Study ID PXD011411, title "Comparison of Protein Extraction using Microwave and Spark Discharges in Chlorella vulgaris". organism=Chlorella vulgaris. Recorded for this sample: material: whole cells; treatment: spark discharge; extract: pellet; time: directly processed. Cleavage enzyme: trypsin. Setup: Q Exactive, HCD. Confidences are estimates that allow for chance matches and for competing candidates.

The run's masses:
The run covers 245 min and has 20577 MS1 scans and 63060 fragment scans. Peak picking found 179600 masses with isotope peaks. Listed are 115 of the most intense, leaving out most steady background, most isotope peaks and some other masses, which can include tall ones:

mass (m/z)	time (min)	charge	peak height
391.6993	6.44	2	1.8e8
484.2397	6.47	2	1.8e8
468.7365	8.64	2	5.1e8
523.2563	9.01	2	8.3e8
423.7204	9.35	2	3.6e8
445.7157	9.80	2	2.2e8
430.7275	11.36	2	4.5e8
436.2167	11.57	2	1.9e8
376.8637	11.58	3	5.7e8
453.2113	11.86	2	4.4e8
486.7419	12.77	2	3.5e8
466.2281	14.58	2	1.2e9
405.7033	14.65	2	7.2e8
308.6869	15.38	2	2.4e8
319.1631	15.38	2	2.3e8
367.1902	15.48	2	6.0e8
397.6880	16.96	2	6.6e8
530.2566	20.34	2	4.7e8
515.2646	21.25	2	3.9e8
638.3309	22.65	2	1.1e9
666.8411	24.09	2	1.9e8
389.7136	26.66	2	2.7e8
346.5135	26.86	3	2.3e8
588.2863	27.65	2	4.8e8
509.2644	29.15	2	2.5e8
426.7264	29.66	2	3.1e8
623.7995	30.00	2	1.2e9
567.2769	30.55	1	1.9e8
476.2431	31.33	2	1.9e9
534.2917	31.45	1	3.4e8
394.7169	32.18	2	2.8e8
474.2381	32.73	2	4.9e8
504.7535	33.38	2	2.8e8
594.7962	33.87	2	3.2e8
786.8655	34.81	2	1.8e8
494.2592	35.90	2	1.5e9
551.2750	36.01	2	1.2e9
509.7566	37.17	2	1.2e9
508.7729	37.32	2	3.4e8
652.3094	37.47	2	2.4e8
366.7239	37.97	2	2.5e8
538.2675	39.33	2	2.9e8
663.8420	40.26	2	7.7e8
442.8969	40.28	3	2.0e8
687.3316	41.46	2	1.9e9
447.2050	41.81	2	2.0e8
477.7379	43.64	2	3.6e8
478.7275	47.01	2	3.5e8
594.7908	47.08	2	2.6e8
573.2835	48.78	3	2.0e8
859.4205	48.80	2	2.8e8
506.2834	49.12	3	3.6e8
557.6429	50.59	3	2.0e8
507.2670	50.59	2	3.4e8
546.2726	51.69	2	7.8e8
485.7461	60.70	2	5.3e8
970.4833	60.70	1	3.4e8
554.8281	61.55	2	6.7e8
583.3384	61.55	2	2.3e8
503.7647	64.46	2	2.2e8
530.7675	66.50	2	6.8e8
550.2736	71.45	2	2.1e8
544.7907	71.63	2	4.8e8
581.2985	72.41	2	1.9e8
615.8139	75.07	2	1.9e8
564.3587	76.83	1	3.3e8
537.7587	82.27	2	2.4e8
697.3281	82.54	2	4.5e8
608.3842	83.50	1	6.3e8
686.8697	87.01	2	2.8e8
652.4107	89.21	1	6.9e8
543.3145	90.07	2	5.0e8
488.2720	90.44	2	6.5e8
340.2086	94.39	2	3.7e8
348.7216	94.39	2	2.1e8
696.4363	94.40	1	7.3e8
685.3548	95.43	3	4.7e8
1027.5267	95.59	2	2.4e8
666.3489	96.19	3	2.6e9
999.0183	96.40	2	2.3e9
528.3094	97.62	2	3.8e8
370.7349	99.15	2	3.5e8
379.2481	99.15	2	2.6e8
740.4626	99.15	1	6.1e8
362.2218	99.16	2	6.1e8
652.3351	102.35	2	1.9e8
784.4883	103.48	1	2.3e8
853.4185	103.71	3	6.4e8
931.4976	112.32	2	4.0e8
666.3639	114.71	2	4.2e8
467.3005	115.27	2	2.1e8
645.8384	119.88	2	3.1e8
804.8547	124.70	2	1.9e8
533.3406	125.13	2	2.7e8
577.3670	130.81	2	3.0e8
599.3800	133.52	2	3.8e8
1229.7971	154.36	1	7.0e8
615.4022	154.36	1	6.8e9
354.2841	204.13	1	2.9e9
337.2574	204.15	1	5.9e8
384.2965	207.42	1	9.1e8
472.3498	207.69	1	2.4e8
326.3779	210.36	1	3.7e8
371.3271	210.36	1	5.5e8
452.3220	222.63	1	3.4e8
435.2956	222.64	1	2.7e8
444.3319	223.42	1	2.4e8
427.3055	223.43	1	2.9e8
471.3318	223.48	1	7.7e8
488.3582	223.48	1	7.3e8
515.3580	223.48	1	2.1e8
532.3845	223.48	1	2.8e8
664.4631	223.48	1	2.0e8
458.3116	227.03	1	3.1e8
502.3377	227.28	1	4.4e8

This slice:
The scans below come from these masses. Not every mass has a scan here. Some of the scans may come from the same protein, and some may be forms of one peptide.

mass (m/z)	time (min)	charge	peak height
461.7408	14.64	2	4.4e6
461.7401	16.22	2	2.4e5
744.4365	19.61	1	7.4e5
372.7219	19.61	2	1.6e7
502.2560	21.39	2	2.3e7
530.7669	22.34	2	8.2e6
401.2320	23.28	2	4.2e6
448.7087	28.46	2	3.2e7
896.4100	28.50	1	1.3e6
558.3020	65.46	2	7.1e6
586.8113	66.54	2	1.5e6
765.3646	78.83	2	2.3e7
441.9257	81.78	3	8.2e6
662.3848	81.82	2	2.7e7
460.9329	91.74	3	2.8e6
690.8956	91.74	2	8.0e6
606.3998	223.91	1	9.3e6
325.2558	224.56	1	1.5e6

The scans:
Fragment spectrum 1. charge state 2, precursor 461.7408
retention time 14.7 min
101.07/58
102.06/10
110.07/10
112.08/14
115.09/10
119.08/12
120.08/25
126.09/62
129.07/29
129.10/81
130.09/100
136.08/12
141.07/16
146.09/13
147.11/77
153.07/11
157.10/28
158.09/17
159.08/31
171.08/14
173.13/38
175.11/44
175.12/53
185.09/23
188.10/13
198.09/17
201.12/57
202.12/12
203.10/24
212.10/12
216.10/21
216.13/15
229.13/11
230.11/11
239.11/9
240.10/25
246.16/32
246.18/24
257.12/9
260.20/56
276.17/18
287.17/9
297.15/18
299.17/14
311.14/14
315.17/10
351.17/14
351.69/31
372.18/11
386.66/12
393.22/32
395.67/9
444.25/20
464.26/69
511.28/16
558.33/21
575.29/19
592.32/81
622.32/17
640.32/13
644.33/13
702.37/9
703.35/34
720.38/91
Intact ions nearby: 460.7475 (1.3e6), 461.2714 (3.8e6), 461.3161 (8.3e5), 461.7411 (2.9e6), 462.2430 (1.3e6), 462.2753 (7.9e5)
ID: TTQQAFAR
Match confidence: 99%
Could also be: none in contention
Protein: Maintenance of Photosystem II under High light 2 C-terminal domain-containing protein (D9Q98_007753, A0A9D4THD4)
Peaks accounted for: 175.12 (y1), 246.16 (y2), 393.22 (y3), 464.26 (y4), 592.32 (y5), 720.38 (y6), 203.10 (b2), 158.09 (y1-NH3), 229.13 (y2-NH3), 575.29 (y5-NH3), 703.35 (y6-NH3), 185.09 (b2-H2O), 175.11 (a2), 101.07 (imm Q), 120.08 (imm F)

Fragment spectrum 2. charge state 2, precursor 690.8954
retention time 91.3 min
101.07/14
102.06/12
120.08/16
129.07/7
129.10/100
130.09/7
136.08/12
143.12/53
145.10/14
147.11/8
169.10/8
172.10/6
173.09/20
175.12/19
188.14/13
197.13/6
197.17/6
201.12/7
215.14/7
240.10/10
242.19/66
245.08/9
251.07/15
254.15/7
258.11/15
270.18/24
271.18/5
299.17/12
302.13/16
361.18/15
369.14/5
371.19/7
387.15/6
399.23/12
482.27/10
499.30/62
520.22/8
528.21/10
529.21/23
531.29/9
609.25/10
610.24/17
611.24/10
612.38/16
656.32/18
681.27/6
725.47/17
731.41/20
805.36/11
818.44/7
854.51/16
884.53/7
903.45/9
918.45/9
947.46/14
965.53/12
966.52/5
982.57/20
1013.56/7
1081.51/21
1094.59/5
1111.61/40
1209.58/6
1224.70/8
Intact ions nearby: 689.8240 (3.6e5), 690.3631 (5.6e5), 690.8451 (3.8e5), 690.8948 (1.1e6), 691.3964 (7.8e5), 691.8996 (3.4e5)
ID: (+57.02)-VLEQELIPVQR
Match confidence: 85%
Could also be: none in contention
Protein: Maintenance of Photosystem II under High light 2 C-terminal domain-containing protein (D9Q98_007753, A0A9D4THD4)
Peaks accounted for: 175.12 (y1), 499.30 (y4), 612.38 (y5), 725.47 (y6), 854.51 (y7), 982.57 (y8), 1111.61 (y9), 1224.70 (y10), 270.18 (b2), 399.23 (b3), 656.32 (b5), 482.27 (y4-NH3), 129.10 (a1), 242.19 (a2), 197.13 (int PV), 240.10 (int EQ-H2O), 258.11 (int EQ), 369.14 (int EQE-H2O), 371.19 (int LEQ), 387.15 (int EQE), 101.07 (imm Q), 102.06 (imm E)

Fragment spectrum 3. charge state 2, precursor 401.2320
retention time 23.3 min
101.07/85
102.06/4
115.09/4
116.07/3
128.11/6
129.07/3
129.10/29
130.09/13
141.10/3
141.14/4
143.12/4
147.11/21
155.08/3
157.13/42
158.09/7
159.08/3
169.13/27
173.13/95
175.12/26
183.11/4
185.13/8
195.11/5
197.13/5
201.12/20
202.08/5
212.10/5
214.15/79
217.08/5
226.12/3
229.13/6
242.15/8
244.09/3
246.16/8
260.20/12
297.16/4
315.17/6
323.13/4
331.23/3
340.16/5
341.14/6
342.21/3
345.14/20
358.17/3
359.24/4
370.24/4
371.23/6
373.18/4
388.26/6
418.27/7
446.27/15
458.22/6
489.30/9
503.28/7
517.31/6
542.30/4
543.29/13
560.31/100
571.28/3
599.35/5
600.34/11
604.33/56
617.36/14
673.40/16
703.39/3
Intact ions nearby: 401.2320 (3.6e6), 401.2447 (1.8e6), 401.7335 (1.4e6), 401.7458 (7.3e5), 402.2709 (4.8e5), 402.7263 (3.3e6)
ID: (+57.02)-AINSLAR
Match confidence: 85%
Could also be: none in contention
Protein: Maintenance of Photosystem II under High light 2 C-terminal domain-containing protein (D9Q98_007753, A0A9D4THD4)
Peaks accounted for: 175.12 (y1), 246.16 (y2), 359.24 (y3), 446.27 (y4), 560.31 (y5), 673.40 (y6), 129.07 (b1), 242.15 (b2), 158.09 (y1-NH3), 229.13 (y2-NH3), 342.21 (y3-NH3), 542.30 (y5-H2O), 543.29 (y5-NH3), 101.07 (a1), 214.15 (a2), 157.13 (int LA-CO), 173.13 (int SL-CO), 183.11 (int SL-H2O), 185.13 (int LA), 201.12 (int SL), 202.08 (int NS), 297.16 (int INS-H2O), 315.17 (int INS)

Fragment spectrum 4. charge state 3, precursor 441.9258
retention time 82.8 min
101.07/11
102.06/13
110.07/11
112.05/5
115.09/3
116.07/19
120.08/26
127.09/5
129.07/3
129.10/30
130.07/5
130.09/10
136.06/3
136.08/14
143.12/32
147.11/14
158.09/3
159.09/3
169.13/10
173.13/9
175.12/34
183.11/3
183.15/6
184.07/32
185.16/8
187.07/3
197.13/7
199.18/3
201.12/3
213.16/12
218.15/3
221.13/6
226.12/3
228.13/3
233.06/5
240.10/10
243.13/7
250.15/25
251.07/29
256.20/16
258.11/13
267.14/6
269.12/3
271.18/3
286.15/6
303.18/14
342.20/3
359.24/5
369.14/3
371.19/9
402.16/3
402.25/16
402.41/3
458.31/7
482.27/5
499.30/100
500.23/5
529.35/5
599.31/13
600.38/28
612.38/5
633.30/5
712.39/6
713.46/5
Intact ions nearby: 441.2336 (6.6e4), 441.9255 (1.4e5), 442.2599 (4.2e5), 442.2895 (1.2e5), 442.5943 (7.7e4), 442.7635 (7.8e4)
Compared with scan 2, this peptide measures about 57.02 Da lighter. The peaks in common include that scan's y1, y4 and y5. Moved by the same mass: that scan's b2 to 213.16, b3 to 342.20, b5 to 599.31.
ID: VLEQELIPVQR
Match confidence: 99%
Could also be: none in contention
Protein: Maintenance of Photosystem II under High light 2 C-terminal domain-containing protein (D9Q98_007753, A0A9D4THD4)
Peaks accounted for: 175.12 (y1), 303.18 (y2), 402.25 (y3), 499.30 (y4), 250.15 (y4++), 612.38 (y5), 213.16 (b2), 342.20 (b3), 599.31 (b5), 712.39 (b6), 158.09 (y1-NH3), 286.15 (y2-NH3), 482.27 (y4-NH3), 185.16 (a2), 371.19 (int LEQ), 500.23 (int LEQE), 101.07 (imm Q), 102.06 (imm E)

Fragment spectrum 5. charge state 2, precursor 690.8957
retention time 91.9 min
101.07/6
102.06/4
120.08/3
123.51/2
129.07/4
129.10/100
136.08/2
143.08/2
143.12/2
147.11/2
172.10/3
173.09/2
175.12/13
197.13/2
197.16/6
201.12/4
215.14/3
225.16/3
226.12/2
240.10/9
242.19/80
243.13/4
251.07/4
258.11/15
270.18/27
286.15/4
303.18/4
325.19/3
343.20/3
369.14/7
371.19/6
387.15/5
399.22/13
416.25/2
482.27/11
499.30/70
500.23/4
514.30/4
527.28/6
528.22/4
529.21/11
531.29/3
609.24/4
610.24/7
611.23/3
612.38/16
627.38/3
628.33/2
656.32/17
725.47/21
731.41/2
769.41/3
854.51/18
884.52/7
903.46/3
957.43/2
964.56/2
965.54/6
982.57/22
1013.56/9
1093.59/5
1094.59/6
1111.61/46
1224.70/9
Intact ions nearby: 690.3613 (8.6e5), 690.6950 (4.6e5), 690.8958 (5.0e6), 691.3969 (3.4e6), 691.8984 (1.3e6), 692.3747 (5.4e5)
The same precursor as scan 2. The peaks in common include scan 2's y1, y4, y5, y6, y7, y8, y9 and y10.
ID: (+57.02)-VLEQELIPVQR
Match confidence: 85%
Could also be: none in contention
Protein: Maintenance of Photosystem II under High light 2 C-terminal domain-containing protein (D9Q98_007753, A0A9D4THD4)
Peaks accounted for: 175.12 (y1), 303.18 (y2), 499.30 (y4), 612.38 (y5), 725.47 (y6), 854.51 (y7), 982.57 (y8), 1111.61 (y9), 1224.70 (y10), 270.18 (b2), 399.22 (b3), 527.28 (b4), 656.32 (b5), 769.41 (b6), 286.15 (y2-NH3), 482.27 (y4-NH3), 964.56 (y8-H2O), 965.54 (y8-NH3), 1093.59 (y9-H2O), 129.10 (a1), 242.19 (a2), 628.33 (a5), 197.13 (int PV), 215.14 (int LE-CO), 240.10 (int EQ-H2O), 243.13 (int LE), 258.11 (int EQ), 325.19 (int PVQ), 369.14 (int EQE-H2O), 371.19 (int LEQ), 387.15 (int EQE), 500.23 (int LEQE), 101.07 (imm Q), 102.06 (imm E), 1094.59 (y9-H2O isotope)

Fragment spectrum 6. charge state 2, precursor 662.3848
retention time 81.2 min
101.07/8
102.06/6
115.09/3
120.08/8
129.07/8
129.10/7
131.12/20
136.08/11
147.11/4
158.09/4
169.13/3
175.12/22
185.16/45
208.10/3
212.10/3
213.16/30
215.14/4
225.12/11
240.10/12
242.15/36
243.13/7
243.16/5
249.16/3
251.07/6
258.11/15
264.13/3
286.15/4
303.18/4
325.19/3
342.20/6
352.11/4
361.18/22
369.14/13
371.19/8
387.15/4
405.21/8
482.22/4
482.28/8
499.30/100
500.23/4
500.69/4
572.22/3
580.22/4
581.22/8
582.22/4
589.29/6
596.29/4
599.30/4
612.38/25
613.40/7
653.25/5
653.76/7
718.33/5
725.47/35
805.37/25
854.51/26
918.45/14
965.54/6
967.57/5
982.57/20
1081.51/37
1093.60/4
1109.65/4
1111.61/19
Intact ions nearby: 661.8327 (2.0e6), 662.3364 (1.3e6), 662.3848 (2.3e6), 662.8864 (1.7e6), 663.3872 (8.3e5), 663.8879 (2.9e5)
The same neutral mass as scan 4, in a different charge state, but 2 min earlier. The peaks in common include scan 4's b2, b3, b5, y1, y2, y4 and y5.
ID: VLEQELIPVQR
Match confidence: 99%
Could also be: none in contention
Protein: Maintenance of Photosystem II under High light 2 C-terminal domain-containing protein (D9Q98_007753, A0A9D4THD4)
Peaks accounted for: 175.12 (y1), 303.18 (y2), 499.30 (y4), 612.38 (y5), 725.47 (y6), 854.51 (y7), 982.57 (y8), 1111.61 (y9), 213.16 (b2), 342.20 (b3), 599.30 (b5), 158.09 (y1-NH3), 286.15 (y2-NH3), 965.54 (y8-NH3), 1093.60 (y9-H2O), 185.16 (a2), 240.10 (int EQ-H2O), 258.11 (int EQ), 325.19 (int PVQ), 369.14 (int EQE-H2O), 371.19 (int LEQ), 387.15 (int EQE), 101.07 (imm Q), 102.06 (imm E)
Further peaks fit a co-eluting peptide: IQYLSELDGER, charge 2, m/z 661.83; its peaks: 242.15 (b2), 361.18 (y3), 405.21 (b3), 589.29 (y5), 718.33 (y6), 805.37 (y7), 918.45 (y8), 1081.51 (y9)

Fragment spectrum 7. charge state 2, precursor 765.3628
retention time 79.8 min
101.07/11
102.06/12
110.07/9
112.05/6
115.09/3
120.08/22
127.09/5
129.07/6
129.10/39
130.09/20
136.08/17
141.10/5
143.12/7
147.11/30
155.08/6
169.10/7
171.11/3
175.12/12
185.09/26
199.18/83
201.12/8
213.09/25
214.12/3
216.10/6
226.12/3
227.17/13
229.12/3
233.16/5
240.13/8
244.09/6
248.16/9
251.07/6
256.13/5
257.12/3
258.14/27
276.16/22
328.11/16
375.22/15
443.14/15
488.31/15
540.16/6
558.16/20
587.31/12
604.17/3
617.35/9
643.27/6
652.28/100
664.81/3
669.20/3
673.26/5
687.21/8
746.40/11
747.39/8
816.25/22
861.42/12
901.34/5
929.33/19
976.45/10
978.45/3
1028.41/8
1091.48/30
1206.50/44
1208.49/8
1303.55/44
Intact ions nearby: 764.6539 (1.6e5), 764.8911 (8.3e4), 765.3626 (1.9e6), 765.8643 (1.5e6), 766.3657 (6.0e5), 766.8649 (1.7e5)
ID: LIPDDDDEELVEK
Match confidence: 99%
Could also be: none in contention
Protein: Maintenance of Photosystem II under High light 2 C-terminal domain-containing protein (D9Q98_007753, A0A9D4THD4)
Peaks accounted for: 147.11 (y1), 276.16 (y2), 375.22 (y3), 488.31 (y4), 617.35 (y5), 746.40 (y6), 861.42 (y7), 976.45 (y8), 1091.48 (y9), 1206.50 (y10), 1303.55 (y11), 652.28 (y11++), 227.17 (b2), 129.10 (y1-H2O), 130.09 (y1-NH3), 258.14 (y2-H2O), 643.27 (y11-H2O++), 199.18 (a2), 185.09 (int PD-CO), 201.12 (int VE-CO), 213.09 (int PD), 229.12 (int VE), 328.11 (int PDD), 443.14 (int PDDD), 558.16 (int PDDDD), 687.21 (int PDDDDE), 102.06 (imm E)

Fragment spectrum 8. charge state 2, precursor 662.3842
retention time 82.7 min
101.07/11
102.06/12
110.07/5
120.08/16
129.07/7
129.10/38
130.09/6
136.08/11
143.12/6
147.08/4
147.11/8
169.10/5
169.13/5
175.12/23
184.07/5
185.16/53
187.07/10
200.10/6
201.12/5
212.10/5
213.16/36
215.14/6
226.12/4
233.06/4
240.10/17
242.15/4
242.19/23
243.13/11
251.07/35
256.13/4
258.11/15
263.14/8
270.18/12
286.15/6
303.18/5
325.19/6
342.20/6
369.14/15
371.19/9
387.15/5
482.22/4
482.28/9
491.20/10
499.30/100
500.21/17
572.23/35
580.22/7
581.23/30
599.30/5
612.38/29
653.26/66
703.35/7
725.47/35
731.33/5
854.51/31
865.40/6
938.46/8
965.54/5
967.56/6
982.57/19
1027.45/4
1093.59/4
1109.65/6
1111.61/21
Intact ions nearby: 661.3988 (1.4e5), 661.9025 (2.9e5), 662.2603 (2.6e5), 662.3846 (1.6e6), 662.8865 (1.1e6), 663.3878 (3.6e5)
The same precursor as scan 6, but 2 min later. Recurring here: that scan's y1, y2, y4, y5, y6, y7, y8 and y9.
ID: VLEQELIPVQR
Match confidence: 99%
Could also be: none in contention
Protein: Maintenance of Photosystem II under High light 2 C-terminal domain-containing protein (D9Q98_007753, A0A9D4THD4)
Peaks accounted for: 175.12 (y1), 303.18 (y2), 499.30 (y4), 612.38 (y5), 725.47 (y6), 854.51 (y7), 982.57 (y8), 1111.61 (y9), 213.16 (b2), 342.20 (b3), 599.30 (b5), 286.15 (y2-NH3), 482.28 (y4-NH3), 965.54 (y8-NH3), 1093.59 (y9-H2O), 185.16 (a2), 215.14 (int LE-CO), 240.10 (int EQ-H2O), 243.13 (int LE), 258.11 (int EQ), 325.19 (int PVQ), 369.14 (int EQE-H2O), 371.19 (int LEQ), 387.15 (int EQE), 101.07 (imm Q), 102.06 (imm E)

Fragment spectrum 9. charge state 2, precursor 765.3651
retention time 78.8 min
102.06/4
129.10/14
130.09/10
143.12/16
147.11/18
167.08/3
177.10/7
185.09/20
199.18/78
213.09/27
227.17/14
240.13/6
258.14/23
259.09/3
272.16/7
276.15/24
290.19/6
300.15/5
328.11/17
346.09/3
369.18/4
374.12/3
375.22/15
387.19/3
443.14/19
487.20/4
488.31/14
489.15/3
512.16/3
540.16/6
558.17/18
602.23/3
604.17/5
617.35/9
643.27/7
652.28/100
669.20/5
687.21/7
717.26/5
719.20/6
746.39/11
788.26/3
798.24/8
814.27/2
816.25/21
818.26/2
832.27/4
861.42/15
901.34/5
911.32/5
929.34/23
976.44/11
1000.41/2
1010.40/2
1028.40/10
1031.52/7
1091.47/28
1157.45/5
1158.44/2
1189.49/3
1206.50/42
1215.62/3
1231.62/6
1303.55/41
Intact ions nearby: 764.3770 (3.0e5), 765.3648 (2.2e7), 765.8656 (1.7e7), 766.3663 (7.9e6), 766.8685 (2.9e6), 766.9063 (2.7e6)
Same precursor as scan 7. Recurring here: that scan's y5, y6, y7, y8, y9, y10, y11 and y11++.
ID: LIPDDDDEELVEK
Match confidence: 99%
Could also be: none in contention
Protein: Maintenance of Photosystem II under High light 2 C-terminal domain-containing protein (D9Q98_007753, A0A9D4THD4)
Peaks accounted for: 147.11 (y1), 276.15 (y2), 375.22 (y3), 488.31 (y4), 617.35 (y5), 746.39 (y6), 861.42 (y7), 976.44 (y8), 1091.47 (y9), 1206.50 (y10), 1303.55 (y11), 652.28 (y11++), 227.17 (b2), 129.10 (y1-H2O), 130.09 (y1-NH3), 258.14 (y2-H2O), 643.27 (y11-H2O++), 199.18 (a2), 185.09 (int PD-CO), 213.09 (int PD), 259.09 (int EE), 328.11 (int PDD), 346.09 (int DDD), 374.12 (int DEE), 443.14 (int PDDD), 487.20 (int DEEL), 489.15 (int DDEE), 558.17 (int PDDDD), 687.21 (int PDDDDE), 102.06 (imm E)

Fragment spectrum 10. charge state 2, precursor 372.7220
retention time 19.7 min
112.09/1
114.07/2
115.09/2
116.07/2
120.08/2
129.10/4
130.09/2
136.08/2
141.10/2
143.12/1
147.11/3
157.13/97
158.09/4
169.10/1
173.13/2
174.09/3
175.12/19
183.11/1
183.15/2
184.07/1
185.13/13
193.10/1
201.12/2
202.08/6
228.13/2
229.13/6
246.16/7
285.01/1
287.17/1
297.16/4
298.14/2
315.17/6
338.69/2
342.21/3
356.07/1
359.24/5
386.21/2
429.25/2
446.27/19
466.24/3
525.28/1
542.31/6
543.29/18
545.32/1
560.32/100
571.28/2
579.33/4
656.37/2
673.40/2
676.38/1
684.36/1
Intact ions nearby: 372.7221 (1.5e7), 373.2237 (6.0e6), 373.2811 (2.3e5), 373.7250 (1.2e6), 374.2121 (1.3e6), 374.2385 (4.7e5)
Compared with scan 3, the neutral mass is about 57.02 Da lighter. The peaks in common include that scan's y1, y2, y3, y4, y5 and y6. Moved by the same mass: that scan's b2 to 185.13.
ID: AINSLAR
Match confidence: 98%
Could also be: none in contention
Protein: Maintenance of Photosystem II under High light 2 C-terminal domain-containing protein (D9Q98_007753, A0A9D4THD4)
Peaks accounted for: 175.12 (y1), 246.16 (y2), 359.24 (y3), 446.27 (y4), 560.32 (y5), 673.40 (y6), 185.13 (b2), 386.21 (b4), 158.09 (y1-NH3), 229.13 (y2-NH3), 342.21 (y3-NH3), 429.25 (y4-NH3), 542.31 (y5-H2O), 543.29 (y5-NH3), 656.37 (y6-NH3), 157.13 (a2), 173.13 (int SL-CO), 174.09 (int NS-CO), 183.11 (int SL-H2O), 184.07 (int NS-H2O), 201.12 (int SL), 202.08 (int NS), 228.13 (int IN), 297.16 (int INS-H2O), 315.17 (int INS), 112.09 (imm R-NH3)

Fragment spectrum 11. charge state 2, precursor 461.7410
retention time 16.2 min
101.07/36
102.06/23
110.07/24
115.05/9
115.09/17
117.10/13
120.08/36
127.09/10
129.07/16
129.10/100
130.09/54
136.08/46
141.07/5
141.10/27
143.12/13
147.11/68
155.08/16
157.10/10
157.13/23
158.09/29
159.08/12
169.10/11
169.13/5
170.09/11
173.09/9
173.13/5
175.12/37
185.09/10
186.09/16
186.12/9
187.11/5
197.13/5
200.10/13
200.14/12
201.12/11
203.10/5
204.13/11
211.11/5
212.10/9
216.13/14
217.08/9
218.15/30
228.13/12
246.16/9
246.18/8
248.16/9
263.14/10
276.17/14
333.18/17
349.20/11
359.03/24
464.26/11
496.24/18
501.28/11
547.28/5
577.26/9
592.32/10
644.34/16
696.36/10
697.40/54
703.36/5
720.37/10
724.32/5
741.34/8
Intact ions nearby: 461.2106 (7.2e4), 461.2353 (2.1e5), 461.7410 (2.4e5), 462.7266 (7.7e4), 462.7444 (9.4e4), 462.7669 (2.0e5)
The same precursor as scan 1, but 2 min later. Recurring here: that scan's b2, y1, y2, y4, y5 and y6.
ID: TTQQAFAR
Match confidence: 90%
Could also be: none in contention
Protein: Maintenance of Photosystem II under High light 2 C-terminal domain-containing protein (D9Q98_007753, A0A9D4THD4)
Peaks accounted for: 175.12 (y1), 246.16 (y2), 464.26 (y4), 592.32 (y5), 720.37 (y6), 203.10 (b2), 158.09 (y1-NH3), 703.36 (y6-NH3), 185.09 (b2-H2O), 101.07 (imm Q), 120.08 (imm F)

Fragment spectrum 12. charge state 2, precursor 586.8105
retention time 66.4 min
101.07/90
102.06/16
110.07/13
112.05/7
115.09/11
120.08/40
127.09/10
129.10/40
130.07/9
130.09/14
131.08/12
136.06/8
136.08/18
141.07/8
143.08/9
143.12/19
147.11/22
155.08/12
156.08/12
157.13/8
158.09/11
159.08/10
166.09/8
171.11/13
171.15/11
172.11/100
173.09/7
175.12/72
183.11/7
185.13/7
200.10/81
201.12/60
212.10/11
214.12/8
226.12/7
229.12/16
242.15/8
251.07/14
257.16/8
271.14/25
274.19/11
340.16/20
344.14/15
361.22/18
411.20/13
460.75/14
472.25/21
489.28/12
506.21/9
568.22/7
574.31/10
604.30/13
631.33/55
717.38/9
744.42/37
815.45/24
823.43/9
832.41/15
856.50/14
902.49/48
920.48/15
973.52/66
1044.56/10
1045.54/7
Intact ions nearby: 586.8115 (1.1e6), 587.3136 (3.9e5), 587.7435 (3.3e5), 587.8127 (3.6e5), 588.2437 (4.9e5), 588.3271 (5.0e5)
ID: (+57.02)-AAASALGGGWVR
Match confidence: 85%
Could also be: none in contention
Protein: Maintenance of Photosystem II under High light 2 C-terminal domain-containing protein (D9Q98_007753, A0A9D4THD4)
Peaks accounted for: 175.12 (y1), 274.19 (y2), 574.31 (y5), 631.33 (y6), 744.42 (y7), 815.45 (y8), 902.49 (y9), 973.52 (y10), 1044.56 (y11), 200.10 (b2), 271.14 (b3), 158.09 (y1-NH3), 257.16 (y2-NH3), 340.16 (b4-H2O), 411.20 (b5-H2O), 101.07 (a1), 172.11 (a2), 115.09 (int AA-CO), 131.08 (int AS-CO), 141.07 (int AS-H2O), 143.08 (int AA), 143.12 (int LG-CO), 157.13 (int AL-CO), 159.08 (int AS), 171.11 (int LG), 185.13 (int AL), 242.15 (int ALG)

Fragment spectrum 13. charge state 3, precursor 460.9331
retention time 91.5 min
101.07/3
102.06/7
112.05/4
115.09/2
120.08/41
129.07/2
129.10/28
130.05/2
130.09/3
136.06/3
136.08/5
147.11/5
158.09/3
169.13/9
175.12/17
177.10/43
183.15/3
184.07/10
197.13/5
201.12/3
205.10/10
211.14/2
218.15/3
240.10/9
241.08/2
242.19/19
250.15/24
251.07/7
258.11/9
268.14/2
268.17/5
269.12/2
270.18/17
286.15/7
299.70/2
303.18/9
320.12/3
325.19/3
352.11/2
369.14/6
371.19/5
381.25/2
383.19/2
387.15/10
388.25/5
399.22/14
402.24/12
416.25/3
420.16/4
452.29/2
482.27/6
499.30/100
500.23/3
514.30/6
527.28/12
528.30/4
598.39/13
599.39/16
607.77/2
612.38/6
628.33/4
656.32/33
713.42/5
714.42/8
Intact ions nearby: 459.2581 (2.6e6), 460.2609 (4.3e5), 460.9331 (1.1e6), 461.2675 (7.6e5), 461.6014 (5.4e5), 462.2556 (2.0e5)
The same neutral mass as scan 5, in a different charge state and at about the same time. Shared peaks include scan 5's b2, b3, b4, b5, y1, y2, y4 and y5.
ID: (+57.02)-VLEQELIPVQR
Match confidence: 75%
Could also be: none in contention
Protein: Maintenance of Photosystem II under High light 2 C-terminal domain-containing protein (D9Q98_007753, A0A9D4THD4), if the peptide is right
Peaks accounted for: 175.12 (y1), 303.18 (y2), 402.24 (y3), 499.30 (y4), 250.15 (y4++), 612.38 (y5), 270.18 (b2), 399.22 (b3), 527.28 (b4), 656.32 (b5), 158.09 (y1-NH3), 286.15 (y2-NH3), 482.27 (y4-NH3), 129.10 (a1), 242.19 (a2), 628.33 (a5), 169.13 (int PV-CO), 183.15 (int IP-CO), 197.13 (int PV), 211.14 (int IP), 240.10 (int EQ-H2O), 258.11 (int EQ), 325.19 (int PVQ), 369.14 (int EQE-H2O), 371.19 (int LEQ), 387.15 (int EQE), 500.23 (int LEQE), 101.07 (imm Q), 102.06 (imm E)

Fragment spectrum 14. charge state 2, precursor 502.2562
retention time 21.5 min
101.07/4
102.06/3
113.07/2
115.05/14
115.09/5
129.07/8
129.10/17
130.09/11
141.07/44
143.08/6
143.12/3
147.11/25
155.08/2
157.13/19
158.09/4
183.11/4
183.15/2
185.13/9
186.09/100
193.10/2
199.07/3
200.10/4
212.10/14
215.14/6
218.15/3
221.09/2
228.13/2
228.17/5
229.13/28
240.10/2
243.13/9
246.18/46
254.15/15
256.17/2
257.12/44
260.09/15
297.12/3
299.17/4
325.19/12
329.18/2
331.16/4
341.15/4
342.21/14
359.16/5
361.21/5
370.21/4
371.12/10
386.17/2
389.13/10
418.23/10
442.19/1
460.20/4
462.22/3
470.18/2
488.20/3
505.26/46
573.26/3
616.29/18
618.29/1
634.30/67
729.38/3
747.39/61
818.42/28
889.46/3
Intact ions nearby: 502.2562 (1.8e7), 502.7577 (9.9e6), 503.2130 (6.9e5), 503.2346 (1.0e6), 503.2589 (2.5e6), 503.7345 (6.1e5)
ID: GGAALESGDVK
Match confidence: 99%
Could also be: none in contention
Protein: Maintenance of Photosystem II under High light 2 C-terminal domain-containing protein (D9Q98_007753, A0A9D4THD4)
Peaks accounted for: 147.11 (y1), 246.18 (y2), 361.21 (y3), 418.23 (y4), 505.26 (y5), 634.30 (y6), 747.39 (y7), 818.42 (y8), 889.46 (y9), 115.05 (b2), 186.09 (b3), 257.12 (b4), 370.21 (b5), 129.10 (y1-H2O), 130.09 (y1-NH3), 228.17 (y2-H2O), 616.29 (y6-H2O), 729.38 (y7-H2O), 158.09 (a3), 229.13 (a4), 342.21 (a5), 101.07 (int GA-CO), 115.09 (int AA-CO), 129.07 (int GA), 143.08 (int AA), 157.13 (int AL-CO), 185.13 (int AL), 200.10 (int GAA), 215.14 (int LE-CO), 243.13 (int LE), 256.17 (int AAL), 260.09 (int SGD), 359.16 (int SGDV), 389.13 (int ESGD), 102.06 (imm E)

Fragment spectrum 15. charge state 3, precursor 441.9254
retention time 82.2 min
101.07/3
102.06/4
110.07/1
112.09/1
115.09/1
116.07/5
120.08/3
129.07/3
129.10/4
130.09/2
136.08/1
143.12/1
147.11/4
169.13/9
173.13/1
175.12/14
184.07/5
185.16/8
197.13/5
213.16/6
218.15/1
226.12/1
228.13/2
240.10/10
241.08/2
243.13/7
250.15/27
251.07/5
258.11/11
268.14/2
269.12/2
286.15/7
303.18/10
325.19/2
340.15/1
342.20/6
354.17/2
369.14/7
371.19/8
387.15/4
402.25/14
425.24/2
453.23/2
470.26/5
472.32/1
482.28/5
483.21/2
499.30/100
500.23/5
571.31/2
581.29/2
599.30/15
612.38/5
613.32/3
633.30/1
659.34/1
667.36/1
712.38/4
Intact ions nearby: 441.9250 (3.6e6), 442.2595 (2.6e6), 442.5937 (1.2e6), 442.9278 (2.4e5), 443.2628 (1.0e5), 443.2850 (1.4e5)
Same neutral mass as scan 8, in a different charge state. Recurring here: that scan's b2, b3, b5, y1, y2, y4 and y5.
ID: VLEQELIPVQR
Match confidence: 99%
Could also be: none in contention
Protein: Maintenance of Photosystem II under High light 2 C-terminal domain-containing protein (D9Q98_007753, A0A9D4THD4)
Peaks accounted for: 175.12 (y1), 303.18 (y2), 402.25 (y3), 499.30 (y4), 250.15 (y4++), 612.38 (y5), 213.16 (b2), 342.20 (b3), 470.26 (b4), 599.30 (b5), 712.38 (b6), 286.15 (y2-NH3), 453.23 (b4-NH3), 581.29 (b5-H2O), 185.16 (a2), 571.31 (a5), 169.13 (int PV-CO), 197.13 (int PV), 228.13 (int VQ), 240.10 (int EQ-H2O), 243.13 (int LE), 258.11 (int EQ), 325.19 (int PVQ), 369.14 (int EQE-H2O), 371.19 (int LEQ), 387.15 (int EQE), 500.23 (int LEQE), 101.07 (imm Q), 102.06 (imm E), 112.09 (imm R-NH3)

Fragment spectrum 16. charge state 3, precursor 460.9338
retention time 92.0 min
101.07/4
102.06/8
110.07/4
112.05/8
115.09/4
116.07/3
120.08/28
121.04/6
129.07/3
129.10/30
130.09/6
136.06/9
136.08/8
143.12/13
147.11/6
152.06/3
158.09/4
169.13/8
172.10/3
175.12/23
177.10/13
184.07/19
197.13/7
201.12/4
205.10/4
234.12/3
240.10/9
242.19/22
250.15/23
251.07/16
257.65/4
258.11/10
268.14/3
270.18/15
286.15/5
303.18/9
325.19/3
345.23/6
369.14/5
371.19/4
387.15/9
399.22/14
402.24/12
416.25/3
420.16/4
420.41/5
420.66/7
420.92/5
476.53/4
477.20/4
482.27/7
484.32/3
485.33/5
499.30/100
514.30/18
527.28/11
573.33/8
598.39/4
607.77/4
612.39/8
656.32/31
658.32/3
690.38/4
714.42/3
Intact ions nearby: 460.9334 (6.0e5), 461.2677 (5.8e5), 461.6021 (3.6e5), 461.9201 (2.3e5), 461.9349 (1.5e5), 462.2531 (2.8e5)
Same neutral mass as scan 5, in a different charge state and at about the same time. The peaks in common include scan 5's b2, b3, b4, b5, y1, y2, y4 and y5.
ID: (+57.02)-VLEQELIPVQR
Match confidence: 75%
Could also be: none in contention
Protein: Maintenance of Photosystem II under High light 2 C-terminal domain-containing protein (D9Q98_007753, A0A9D4THD4), if the peptide is right
Peaks accounted for: 175.12 (y1), 303.18 (y2), 402.24 (y3), 499.30 (y4), 250.15 (y4++), 612.39 (y5), 270.18 (b2), 399.22 (b3), 527.28 (b4), 656.32 (b5), 158.09 (y1-NH3), 286.15 (y2-NH3), 482.27 (y4-NH3), 129.10 (a1), 242.19 (a2), 169.13 (int PV-CO), 197.13 (int PV), 240.10 (int EQ-H2O), 258.11 (int EQ), 325.19 (int PVQ), 369.14 (int EQE-H2O), 371.19 (int LEQ), 387.15 (int EQE), 101.07 (imm Q), 102.06 (imm E)

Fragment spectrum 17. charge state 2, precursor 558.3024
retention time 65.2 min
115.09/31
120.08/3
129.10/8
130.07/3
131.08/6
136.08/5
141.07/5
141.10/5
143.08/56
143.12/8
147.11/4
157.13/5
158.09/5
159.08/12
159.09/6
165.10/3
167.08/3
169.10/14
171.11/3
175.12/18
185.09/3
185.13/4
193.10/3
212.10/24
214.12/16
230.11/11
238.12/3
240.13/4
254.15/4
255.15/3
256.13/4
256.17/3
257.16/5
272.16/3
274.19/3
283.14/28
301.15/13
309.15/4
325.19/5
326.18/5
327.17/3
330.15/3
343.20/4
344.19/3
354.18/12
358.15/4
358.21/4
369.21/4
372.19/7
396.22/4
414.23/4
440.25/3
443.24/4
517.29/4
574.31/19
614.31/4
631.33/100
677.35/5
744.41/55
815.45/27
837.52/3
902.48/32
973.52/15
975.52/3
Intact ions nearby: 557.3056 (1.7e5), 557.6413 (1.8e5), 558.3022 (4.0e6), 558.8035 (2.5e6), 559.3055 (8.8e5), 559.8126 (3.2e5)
Relative to scan 12, the neutral mass is about 57.02 Da lighter. Recurring here: scan 12's y1, y2, y5, y6, y7, y8, y9 and y10. Shifted by that mass: scan 12's b2 to 143.08, b3 to 214.12.
ID: AAASALGGGWVR
Match confidence: 99%
Could also be: none in contention
Protein: Maintenance of Photosystem II under High light 2 C-terminal domain-containing protein (D9Q98_007753, A0A9D4THD4)
Peaks accounted for: 175.12 (y1), 274.19 (y2), 517.29 (y4), 574.31 (y5), 631.33 (y6), 744.41 (y7), 815.45 (y8), 902.48 (y9), 973.52 (y10), 143.08 (b2), 214.12 (b3), 301.15 (b4), 372.19 (b5), 158.09 (y1-NH3), 257.16 (y2-NH3), 443.24 (y3-NH3), 614.31 (y6-NH3), 283.14 (b4-H2O), 354.18 (b5-H2O), 115.09 (a2), 344.19 (a5), 131.08 (int AS-CO), 141.07 (int AS-H2O), 143.12 (int LG-CO), 157.13 (int AL-CO), 159.08 (int AS), 171.11 (int LG), 185.13 (int AL), 212.10 (int AAS-H2O), 230.11 (int AAS), 254.15 (int SAL-H2O), 272.16 (int SAL), 343.20 (int ASAL), 358.15 (int GGGW), 159.09 (imm W)

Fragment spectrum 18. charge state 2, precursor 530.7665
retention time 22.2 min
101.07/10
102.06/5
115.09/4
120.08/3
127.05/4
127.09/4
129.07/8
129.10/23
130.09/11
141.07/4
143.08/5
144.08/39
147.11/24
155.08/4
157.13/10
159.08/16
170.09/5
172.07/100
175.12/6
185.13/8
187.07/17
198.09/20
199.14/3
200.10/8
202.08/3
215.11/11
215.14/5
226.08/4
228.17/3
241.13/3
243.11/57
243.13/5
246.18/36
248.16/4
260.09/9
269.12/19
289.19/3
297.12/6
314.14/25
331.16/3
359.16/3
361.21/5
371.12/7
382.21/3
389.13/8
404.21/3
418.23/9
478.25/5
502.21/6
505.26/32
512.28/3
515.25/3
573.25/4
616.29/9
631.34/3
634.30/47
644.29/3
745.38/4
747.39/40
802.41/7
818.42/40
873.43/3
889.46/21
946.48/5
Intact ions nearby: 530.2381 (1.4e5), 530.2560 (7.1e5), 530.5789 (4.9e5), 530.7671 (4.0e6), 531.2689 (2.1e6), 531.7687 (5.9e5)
Compared with scan 14, the neutral mass is about 57.02 Da heavier. Shared peaks include scan 14's y2, y3, y4, y5, y6, y7, y8 and y9. Shifted by that mass: scan 14's b2 to 172.07, b3 to 243.11, b4 to 314.14.
ID: (+57.02)-GGAALESGDVK
Match confidence: 85%
Could also be: none in contention
Protein: Maintenance of Photosystem II under High light 2 C-terminal domain-containing protein (D9Q98_007753, A0A9D4THD4)
Peaks accounted for: 147.11 (y1), 246.18 (y2), 361.21 (y3), 418.23 (y4), 505.26 (y5), 634.30 (y6), 747.39 (y7), 818.42 (y8), 889.46 (y9), 946.48 (y10), 172.07 (b2), 243.11 (b3), 314.14 (b4), 129.10 (y1-H2O), 130.09 (y1-NH3), 228.17 (y2-H2O), 616.29 (y6-H2O), 144.08 (a2), 215.11 (a3), 101.07 (int GA-CO), 115.09 (int AA-CO), 129.07 (int GA), 143.08 (int AA), 157.13 (int AL-CO), 185.13 (int AL), 200.10 (int GAA), 215.14 (int LE-CO), 243.13 (int LE), 260.09 (int SGD), 359.16 (int SGDV), 389.13 (int ESGD), 102.06 (imm E)

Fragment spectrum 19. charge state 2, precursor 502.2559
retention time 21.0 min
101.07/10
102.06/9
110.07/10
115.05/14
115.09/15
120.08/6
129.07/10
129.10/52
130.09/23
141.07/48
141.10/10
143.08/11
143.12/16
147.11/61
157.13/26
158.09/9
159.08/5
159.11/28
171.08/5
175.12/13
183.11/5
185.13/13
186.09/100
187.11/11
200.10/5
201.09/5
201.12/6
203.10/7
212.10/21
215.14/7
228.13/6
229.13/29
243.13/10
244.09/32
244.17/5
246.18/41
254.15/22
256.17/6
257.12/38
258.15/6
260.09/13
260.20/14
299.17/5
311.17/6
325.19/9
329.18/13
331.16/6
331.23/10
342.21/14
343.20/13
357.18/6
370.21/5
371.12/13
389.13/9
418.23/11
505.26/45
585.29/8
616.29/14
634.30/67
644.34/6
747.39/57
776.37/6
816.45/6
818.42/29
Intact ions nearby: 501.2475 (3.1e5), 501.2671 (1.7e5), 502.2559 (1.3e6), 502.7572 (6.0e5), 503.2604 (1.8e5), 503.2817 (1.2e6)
The same precursor as scan 14. Recurring here: that scan's b5, y1, y2, y4, y5, y6, y7 and y8.
ID: GGAALESGDVK
Match confidence: 99%
Could also be: none in contention
Protein: Maintenance of Photosystem II under High light 2 C-terminal domain-containing protein (D9Q98_007753, A0A9D4THD4)
Peaks accounted for: 147.11 (y1), 246.18 (y2), 418.23 (y4), 505.26 (y5), 634.30 (y6), 747.39 (y7), 818.42 (y8), 115.05 (b2), 186.09 (b3), 257.12 (b4), 370.21 (b5), 129.10 (y1-H2O), 130.09 (y1-NH3), 343.20 (y3-H2O), 616.29 (y6-H2O), 158.09 (a3), 229.13 (a4), 342.21 (a5), 101.07 (int GA-CO), 115.09 (int AA-CO), 129.07 (int GA), 143.08 (int AA), 157.13 (int AL-CO), 185.13 (int AL), 200.10 (int GAA), 215.14 (int LE-CO), 243.13 (int LE), 256.17 (int AAL), 260.09 (int SGD), 389.13 (int ESGD), 102.06 (imm E)

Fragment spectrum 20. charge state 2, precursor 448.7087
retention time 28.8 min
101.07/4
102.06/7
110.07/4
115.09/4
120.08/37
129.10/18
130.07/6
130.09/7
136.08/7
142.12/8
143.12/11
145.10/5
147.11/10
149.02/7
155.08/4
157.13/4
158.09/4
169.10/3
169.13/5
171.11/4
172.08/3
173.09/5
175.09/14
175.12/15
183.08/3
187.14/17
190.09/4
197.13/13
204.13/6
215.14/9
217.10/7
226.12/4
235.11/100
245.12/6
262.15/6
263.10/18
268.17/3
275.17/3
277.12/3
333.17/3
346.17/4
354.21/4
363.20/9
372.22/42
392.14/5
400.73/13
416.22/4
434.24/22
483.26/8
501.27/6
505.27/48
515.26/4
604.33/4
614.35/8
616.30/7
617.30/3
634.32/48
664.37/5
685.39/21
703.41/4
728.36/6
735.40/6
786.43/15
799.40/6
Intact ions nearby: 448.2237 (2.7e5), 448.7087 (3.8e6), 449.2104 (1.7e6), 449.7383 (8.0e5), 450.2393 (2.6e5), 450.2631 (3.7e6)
ID: DFEAATSR
Match confidence: 99%
Could also be: none in contention
Protein: Maintenance of Photosystem II under High light 2 C-terminal domain-containing protein (D9Q98_007753, A0A9D4THD4)
Peaks accounted for: 175.12 (y1), 262.15 (y2), 363.20 (y3), 434.24 (y4), 505.27 (y5), 634.32 (y6), 263.10 (b2), 392.14 (b3), 158.09 (y1-NH3), 245.12 (y2-NH3), 346.17 (y3-NH3), 416.22 (y4-H2O), 616.30 (y6-H2O), 235.11 (a2), 145.10 (int AT-CO), 155.08 (int AT-H2O), 173.09 (int AT), 277.12 (int FE), 102.06 (imm E), 120.08 (imm F)

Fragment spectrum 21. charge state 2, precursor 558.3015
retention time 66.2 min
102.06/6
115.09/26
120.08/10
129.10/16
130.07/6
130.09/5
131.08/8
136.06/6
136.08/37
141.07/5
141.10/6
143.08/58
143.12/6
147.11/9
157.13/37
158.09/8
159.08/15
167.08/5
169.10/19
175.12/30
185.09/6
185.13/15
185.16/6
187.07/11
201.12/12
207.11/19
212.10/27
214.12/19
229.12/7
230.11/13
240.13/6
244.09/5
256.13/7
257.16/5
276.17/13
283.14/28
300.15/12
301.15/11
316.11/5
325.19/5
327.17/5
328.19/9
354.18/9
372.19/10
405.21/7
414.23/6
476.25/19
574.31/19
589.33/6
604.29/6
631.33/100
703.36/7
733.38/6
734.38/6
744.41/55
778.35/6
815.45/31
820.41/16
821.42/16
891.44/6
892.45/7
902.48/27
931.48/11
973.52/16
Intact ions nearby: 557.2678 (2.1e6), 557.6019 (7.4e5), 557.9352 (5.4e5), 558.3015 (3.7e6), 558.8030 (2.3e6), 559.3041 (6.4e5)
Same precursor as scan 17. Shared peaks include scan 17's b5, y1, y5, y6, y7, y8, y9 and y10.
ID: AAASALGGGWVR
Match confidence: 99%
Could also be: none in contention
Protein: Maintenance of Photosystem II under High light 2 C-terminal domain-containing protein (D9Q98_007753, A0A9D4THD4)
Peaks accounted for: 175.12 (y1), 574.31 (y5), 631.33 (y6), 744.41 (y7), 815.45 (y8), 902.48 (y9), 973.52 (y10), 143.08 (b2), 214.12 (b3), 301.15 (b4), 372.19 (b5), 158.09 (y1-NH3), 257.16 (y2-NH3), 283.14 (b4-H2O), 354.18 (b5-H2O), 115.09 (a2), 131.08 (int AS-CO), 141.07 (int AS-H2O), 157.13 (int AL-CO), 159.08 (int AS), 185.13 (int AL), 212.10 (int AAS-H2O), 230.11 (int AAS)

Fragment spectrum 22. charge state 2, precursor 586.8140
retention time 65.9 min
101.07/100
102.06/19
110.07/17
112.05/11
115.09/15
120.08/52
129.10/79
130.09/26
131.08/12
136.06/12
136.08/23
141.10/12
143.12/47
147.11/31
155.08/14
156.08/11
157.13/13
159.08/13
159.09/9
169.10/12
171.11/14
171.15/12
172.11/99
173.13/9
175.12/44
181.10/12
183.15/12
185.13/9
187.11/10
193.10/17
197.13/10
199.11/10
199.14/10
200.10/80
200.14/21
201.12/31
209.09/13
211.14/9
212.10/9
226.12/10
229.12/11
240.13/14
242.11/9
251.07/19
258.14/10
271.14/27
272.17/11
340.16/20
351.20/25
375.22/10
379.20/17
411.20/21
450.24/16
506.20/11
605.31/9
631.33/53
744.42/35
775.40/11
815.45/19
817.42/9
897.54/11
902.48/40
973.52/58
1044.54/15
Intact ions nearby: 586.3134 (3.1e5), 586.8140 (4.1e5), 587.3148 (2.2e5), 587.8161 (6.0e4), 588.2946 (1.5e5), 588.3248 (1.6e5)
The same precursor as scan 12. Shared peaks include scan 12's b2, b3, y1, y6, y7, y8, y9 and y10.
ID: (+57.02)-AAASALGGGWVR
Match confidence: 70%
Could also be: none in contention
Protein: Maintenance of Photosystem II under High light 2 C-terminal domain-containing protein (D9Q98_007753, A0A9D4THD4), if the peptide is right
Peaks accounted for: 175.12 (y1), 631.33 (y6), 744.42 (y7), 815.45 (y8), 902.48 (y9), 973.52 (y10), 200.10 (b2), 271.14 (b3), 340.16 (b4-H2O), 411.20 (b5-H2O), 101.07 (a1), 172.11 (a2), 131.08 (int AS-CO), 143.12 (int LG-CO), 157.13 (int AL-CO), 159.08 (int AS), 171.11 (int LG), 185.13 (int AL), 159.09 (imm W)

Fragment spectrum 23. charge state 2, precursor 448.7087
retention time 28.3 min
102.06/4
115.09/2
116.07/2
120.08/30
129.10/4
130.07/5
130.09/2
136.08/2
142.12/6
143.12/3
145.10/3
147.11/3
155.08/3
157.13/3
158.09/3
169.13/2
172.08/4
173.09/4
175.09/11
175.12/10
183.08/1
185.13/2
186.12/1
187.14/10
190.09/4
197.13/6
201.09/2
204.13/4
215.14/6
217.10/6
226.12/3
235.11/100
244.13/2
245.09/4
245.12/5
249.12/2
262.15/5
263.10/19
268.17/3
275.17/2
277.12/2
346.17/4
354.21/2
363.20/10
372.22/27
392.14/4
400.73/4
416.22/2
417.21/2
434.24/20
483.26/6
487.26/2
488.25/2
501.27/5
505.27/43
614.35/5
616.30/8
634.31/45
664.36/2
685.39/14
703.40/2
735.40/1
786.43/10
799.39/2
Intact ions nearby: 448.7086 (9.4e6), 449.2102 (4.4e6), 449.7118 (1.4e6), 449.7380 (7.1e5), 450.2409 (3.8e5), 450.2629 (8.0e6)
Same precursor as scan 20. Recurring here: scan 20's b2, b3, y1, y2, y3, y4, y5 and y6.
ID: DFEAATSR
Match confidence: 99%
Could also be: none in contention
Protein: Maintenance of Photosystem II under High light 2 C-terminal domain-containing protein (D9Q98_007753, A0A9D4THD4)
Peaks accounted for: 175.12 (y1), 262.15 (y2), 363.20 (y3), 434.24 (y4), 505.27 (y5), 634.31 (y6), 263.10 (b2), 392.14 (b3), 158.09 (y1-NH3), 245.12 (y2-NH3), 346.17 (y3-NH3), 416.22 (y4-H2O), 417.21 (y4-NH3), 487.26 (y5-H2O), 616.30 (y6-H2O), 245.09 (b2-H2O), 235.11 (a2), 145.10 (int AT-CO), 155.08 (int AT-H2O), 173.09 (int AT), 183.08 (int EA-H2O), 201.09 (int EA), 226.12 (int AAT-H2O), 244.13 (int AAT), 249.12 (int FE-CO), 277.12 (int FE), 102.06 (imm E), 120.08 (imm F)

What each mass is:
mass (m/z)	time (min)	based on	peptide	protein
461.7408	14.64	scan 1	TTQQAFAR	Maintenance of Photosystem II under High light 2 C-terminal domain-containing protein (A0A9D4THD4)
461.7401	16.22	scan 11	TTQQAFAR	Maintenance of Photosystem II under High light 2 C-terminal domain-containing protein (A0A9D4THD4)
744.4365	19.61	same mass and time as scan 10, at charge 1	AINSLAR	Maintenance of Photosystem II under High light 2 C-terminal domain-containing protein (A0A9D4THD4)
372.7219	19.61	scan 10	AINSLAR	Maintenance of Photosystem II under High light 2 C-terminal domain-containing protein (A0A9D4THD4)
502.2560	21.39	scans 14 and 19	GGAALESGDVK	Maintenance of Photosystem II under High light 2 C-terminal domain-containing protein (A0A9D4THD4)
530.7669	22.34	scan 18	(+57.02)-GGAALESGDVK	Maintenance of Photosystem II under High light 2 C-terminal domain-containing protein (A0A9D4THD4)
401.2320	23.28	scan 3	(+57.02)-AINSLAR	Maintenance of Photosystem II under High light 2 C-terminal domain-containing protein (A0A9D4THD4)
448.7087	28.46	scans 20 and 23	DFEAATSR	Maintenance of Photosystem II under High light 2 C-terminal domain-containing protein (A0A9D4THD4)
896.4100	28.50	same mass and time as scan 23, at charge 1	DFEAATSR	Maintenance of Photosystem II under High light 2 C-terminal domain-containing protein (A0A9D4THD4)
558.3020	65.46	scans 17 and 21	AAASALGGGWVR	Maintenance of Photosystem II under High light 2 C-terminal domain-containing protein (A0A9D4THD4)
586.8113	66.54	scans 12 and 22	(+57.02)-AAASALGGGWVR	Maintenance of Photosystem II under High light 2 C-terminal domain-containing protein (A0A9D4THD4)
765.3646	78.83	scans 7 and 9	LIPDDDDEELVEK	Maintenance of Photosystem II under High light 2 C-terminal domain-containing protein (A0A9D4THD4)
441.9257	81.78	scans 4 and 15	VLEQELIPVQR	Maintenance of Photosystem II under High light 2 C-terminal domain-containing protein (A0A9D4THD4)
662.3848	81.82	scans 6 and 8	VLEQELIPVQR	Maintenance of Photosystem II under High light 2 C-terminal domain-containing protein (A0A9D4THD4)
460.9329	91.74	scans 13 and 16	(+57.02)-VLEQELIPVQR (uncertain)	Maintenance of Photosystem II under High light 2 C-terminal domain-containing protein (A0A9D4THD4), if the peptide is right
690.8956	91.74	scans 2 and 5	(+57.02)-VLEQELIPVQR	Maintenance of Photosystem II under High light 2 C-terminal domain-containing protein (A0A9D4THD4)
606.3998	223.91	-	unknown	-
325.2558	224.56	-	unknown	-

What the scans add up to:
- Scans 1, 2, 3, 4, 5, 6, 7, 8, 9, 10, 11, 12, 14, 15, 17, 18, 19, 20, 21 and 23: 7 peptides of Maintenance of Photosystem II under High light 2 C-terminal domain-containing protein (D9Q98_007753, A0A9D4THD4). These scans cover residues 122-134, 148-155 and 163-211 of its 271 residues. Scans 13, 16 and 22 may belong here too.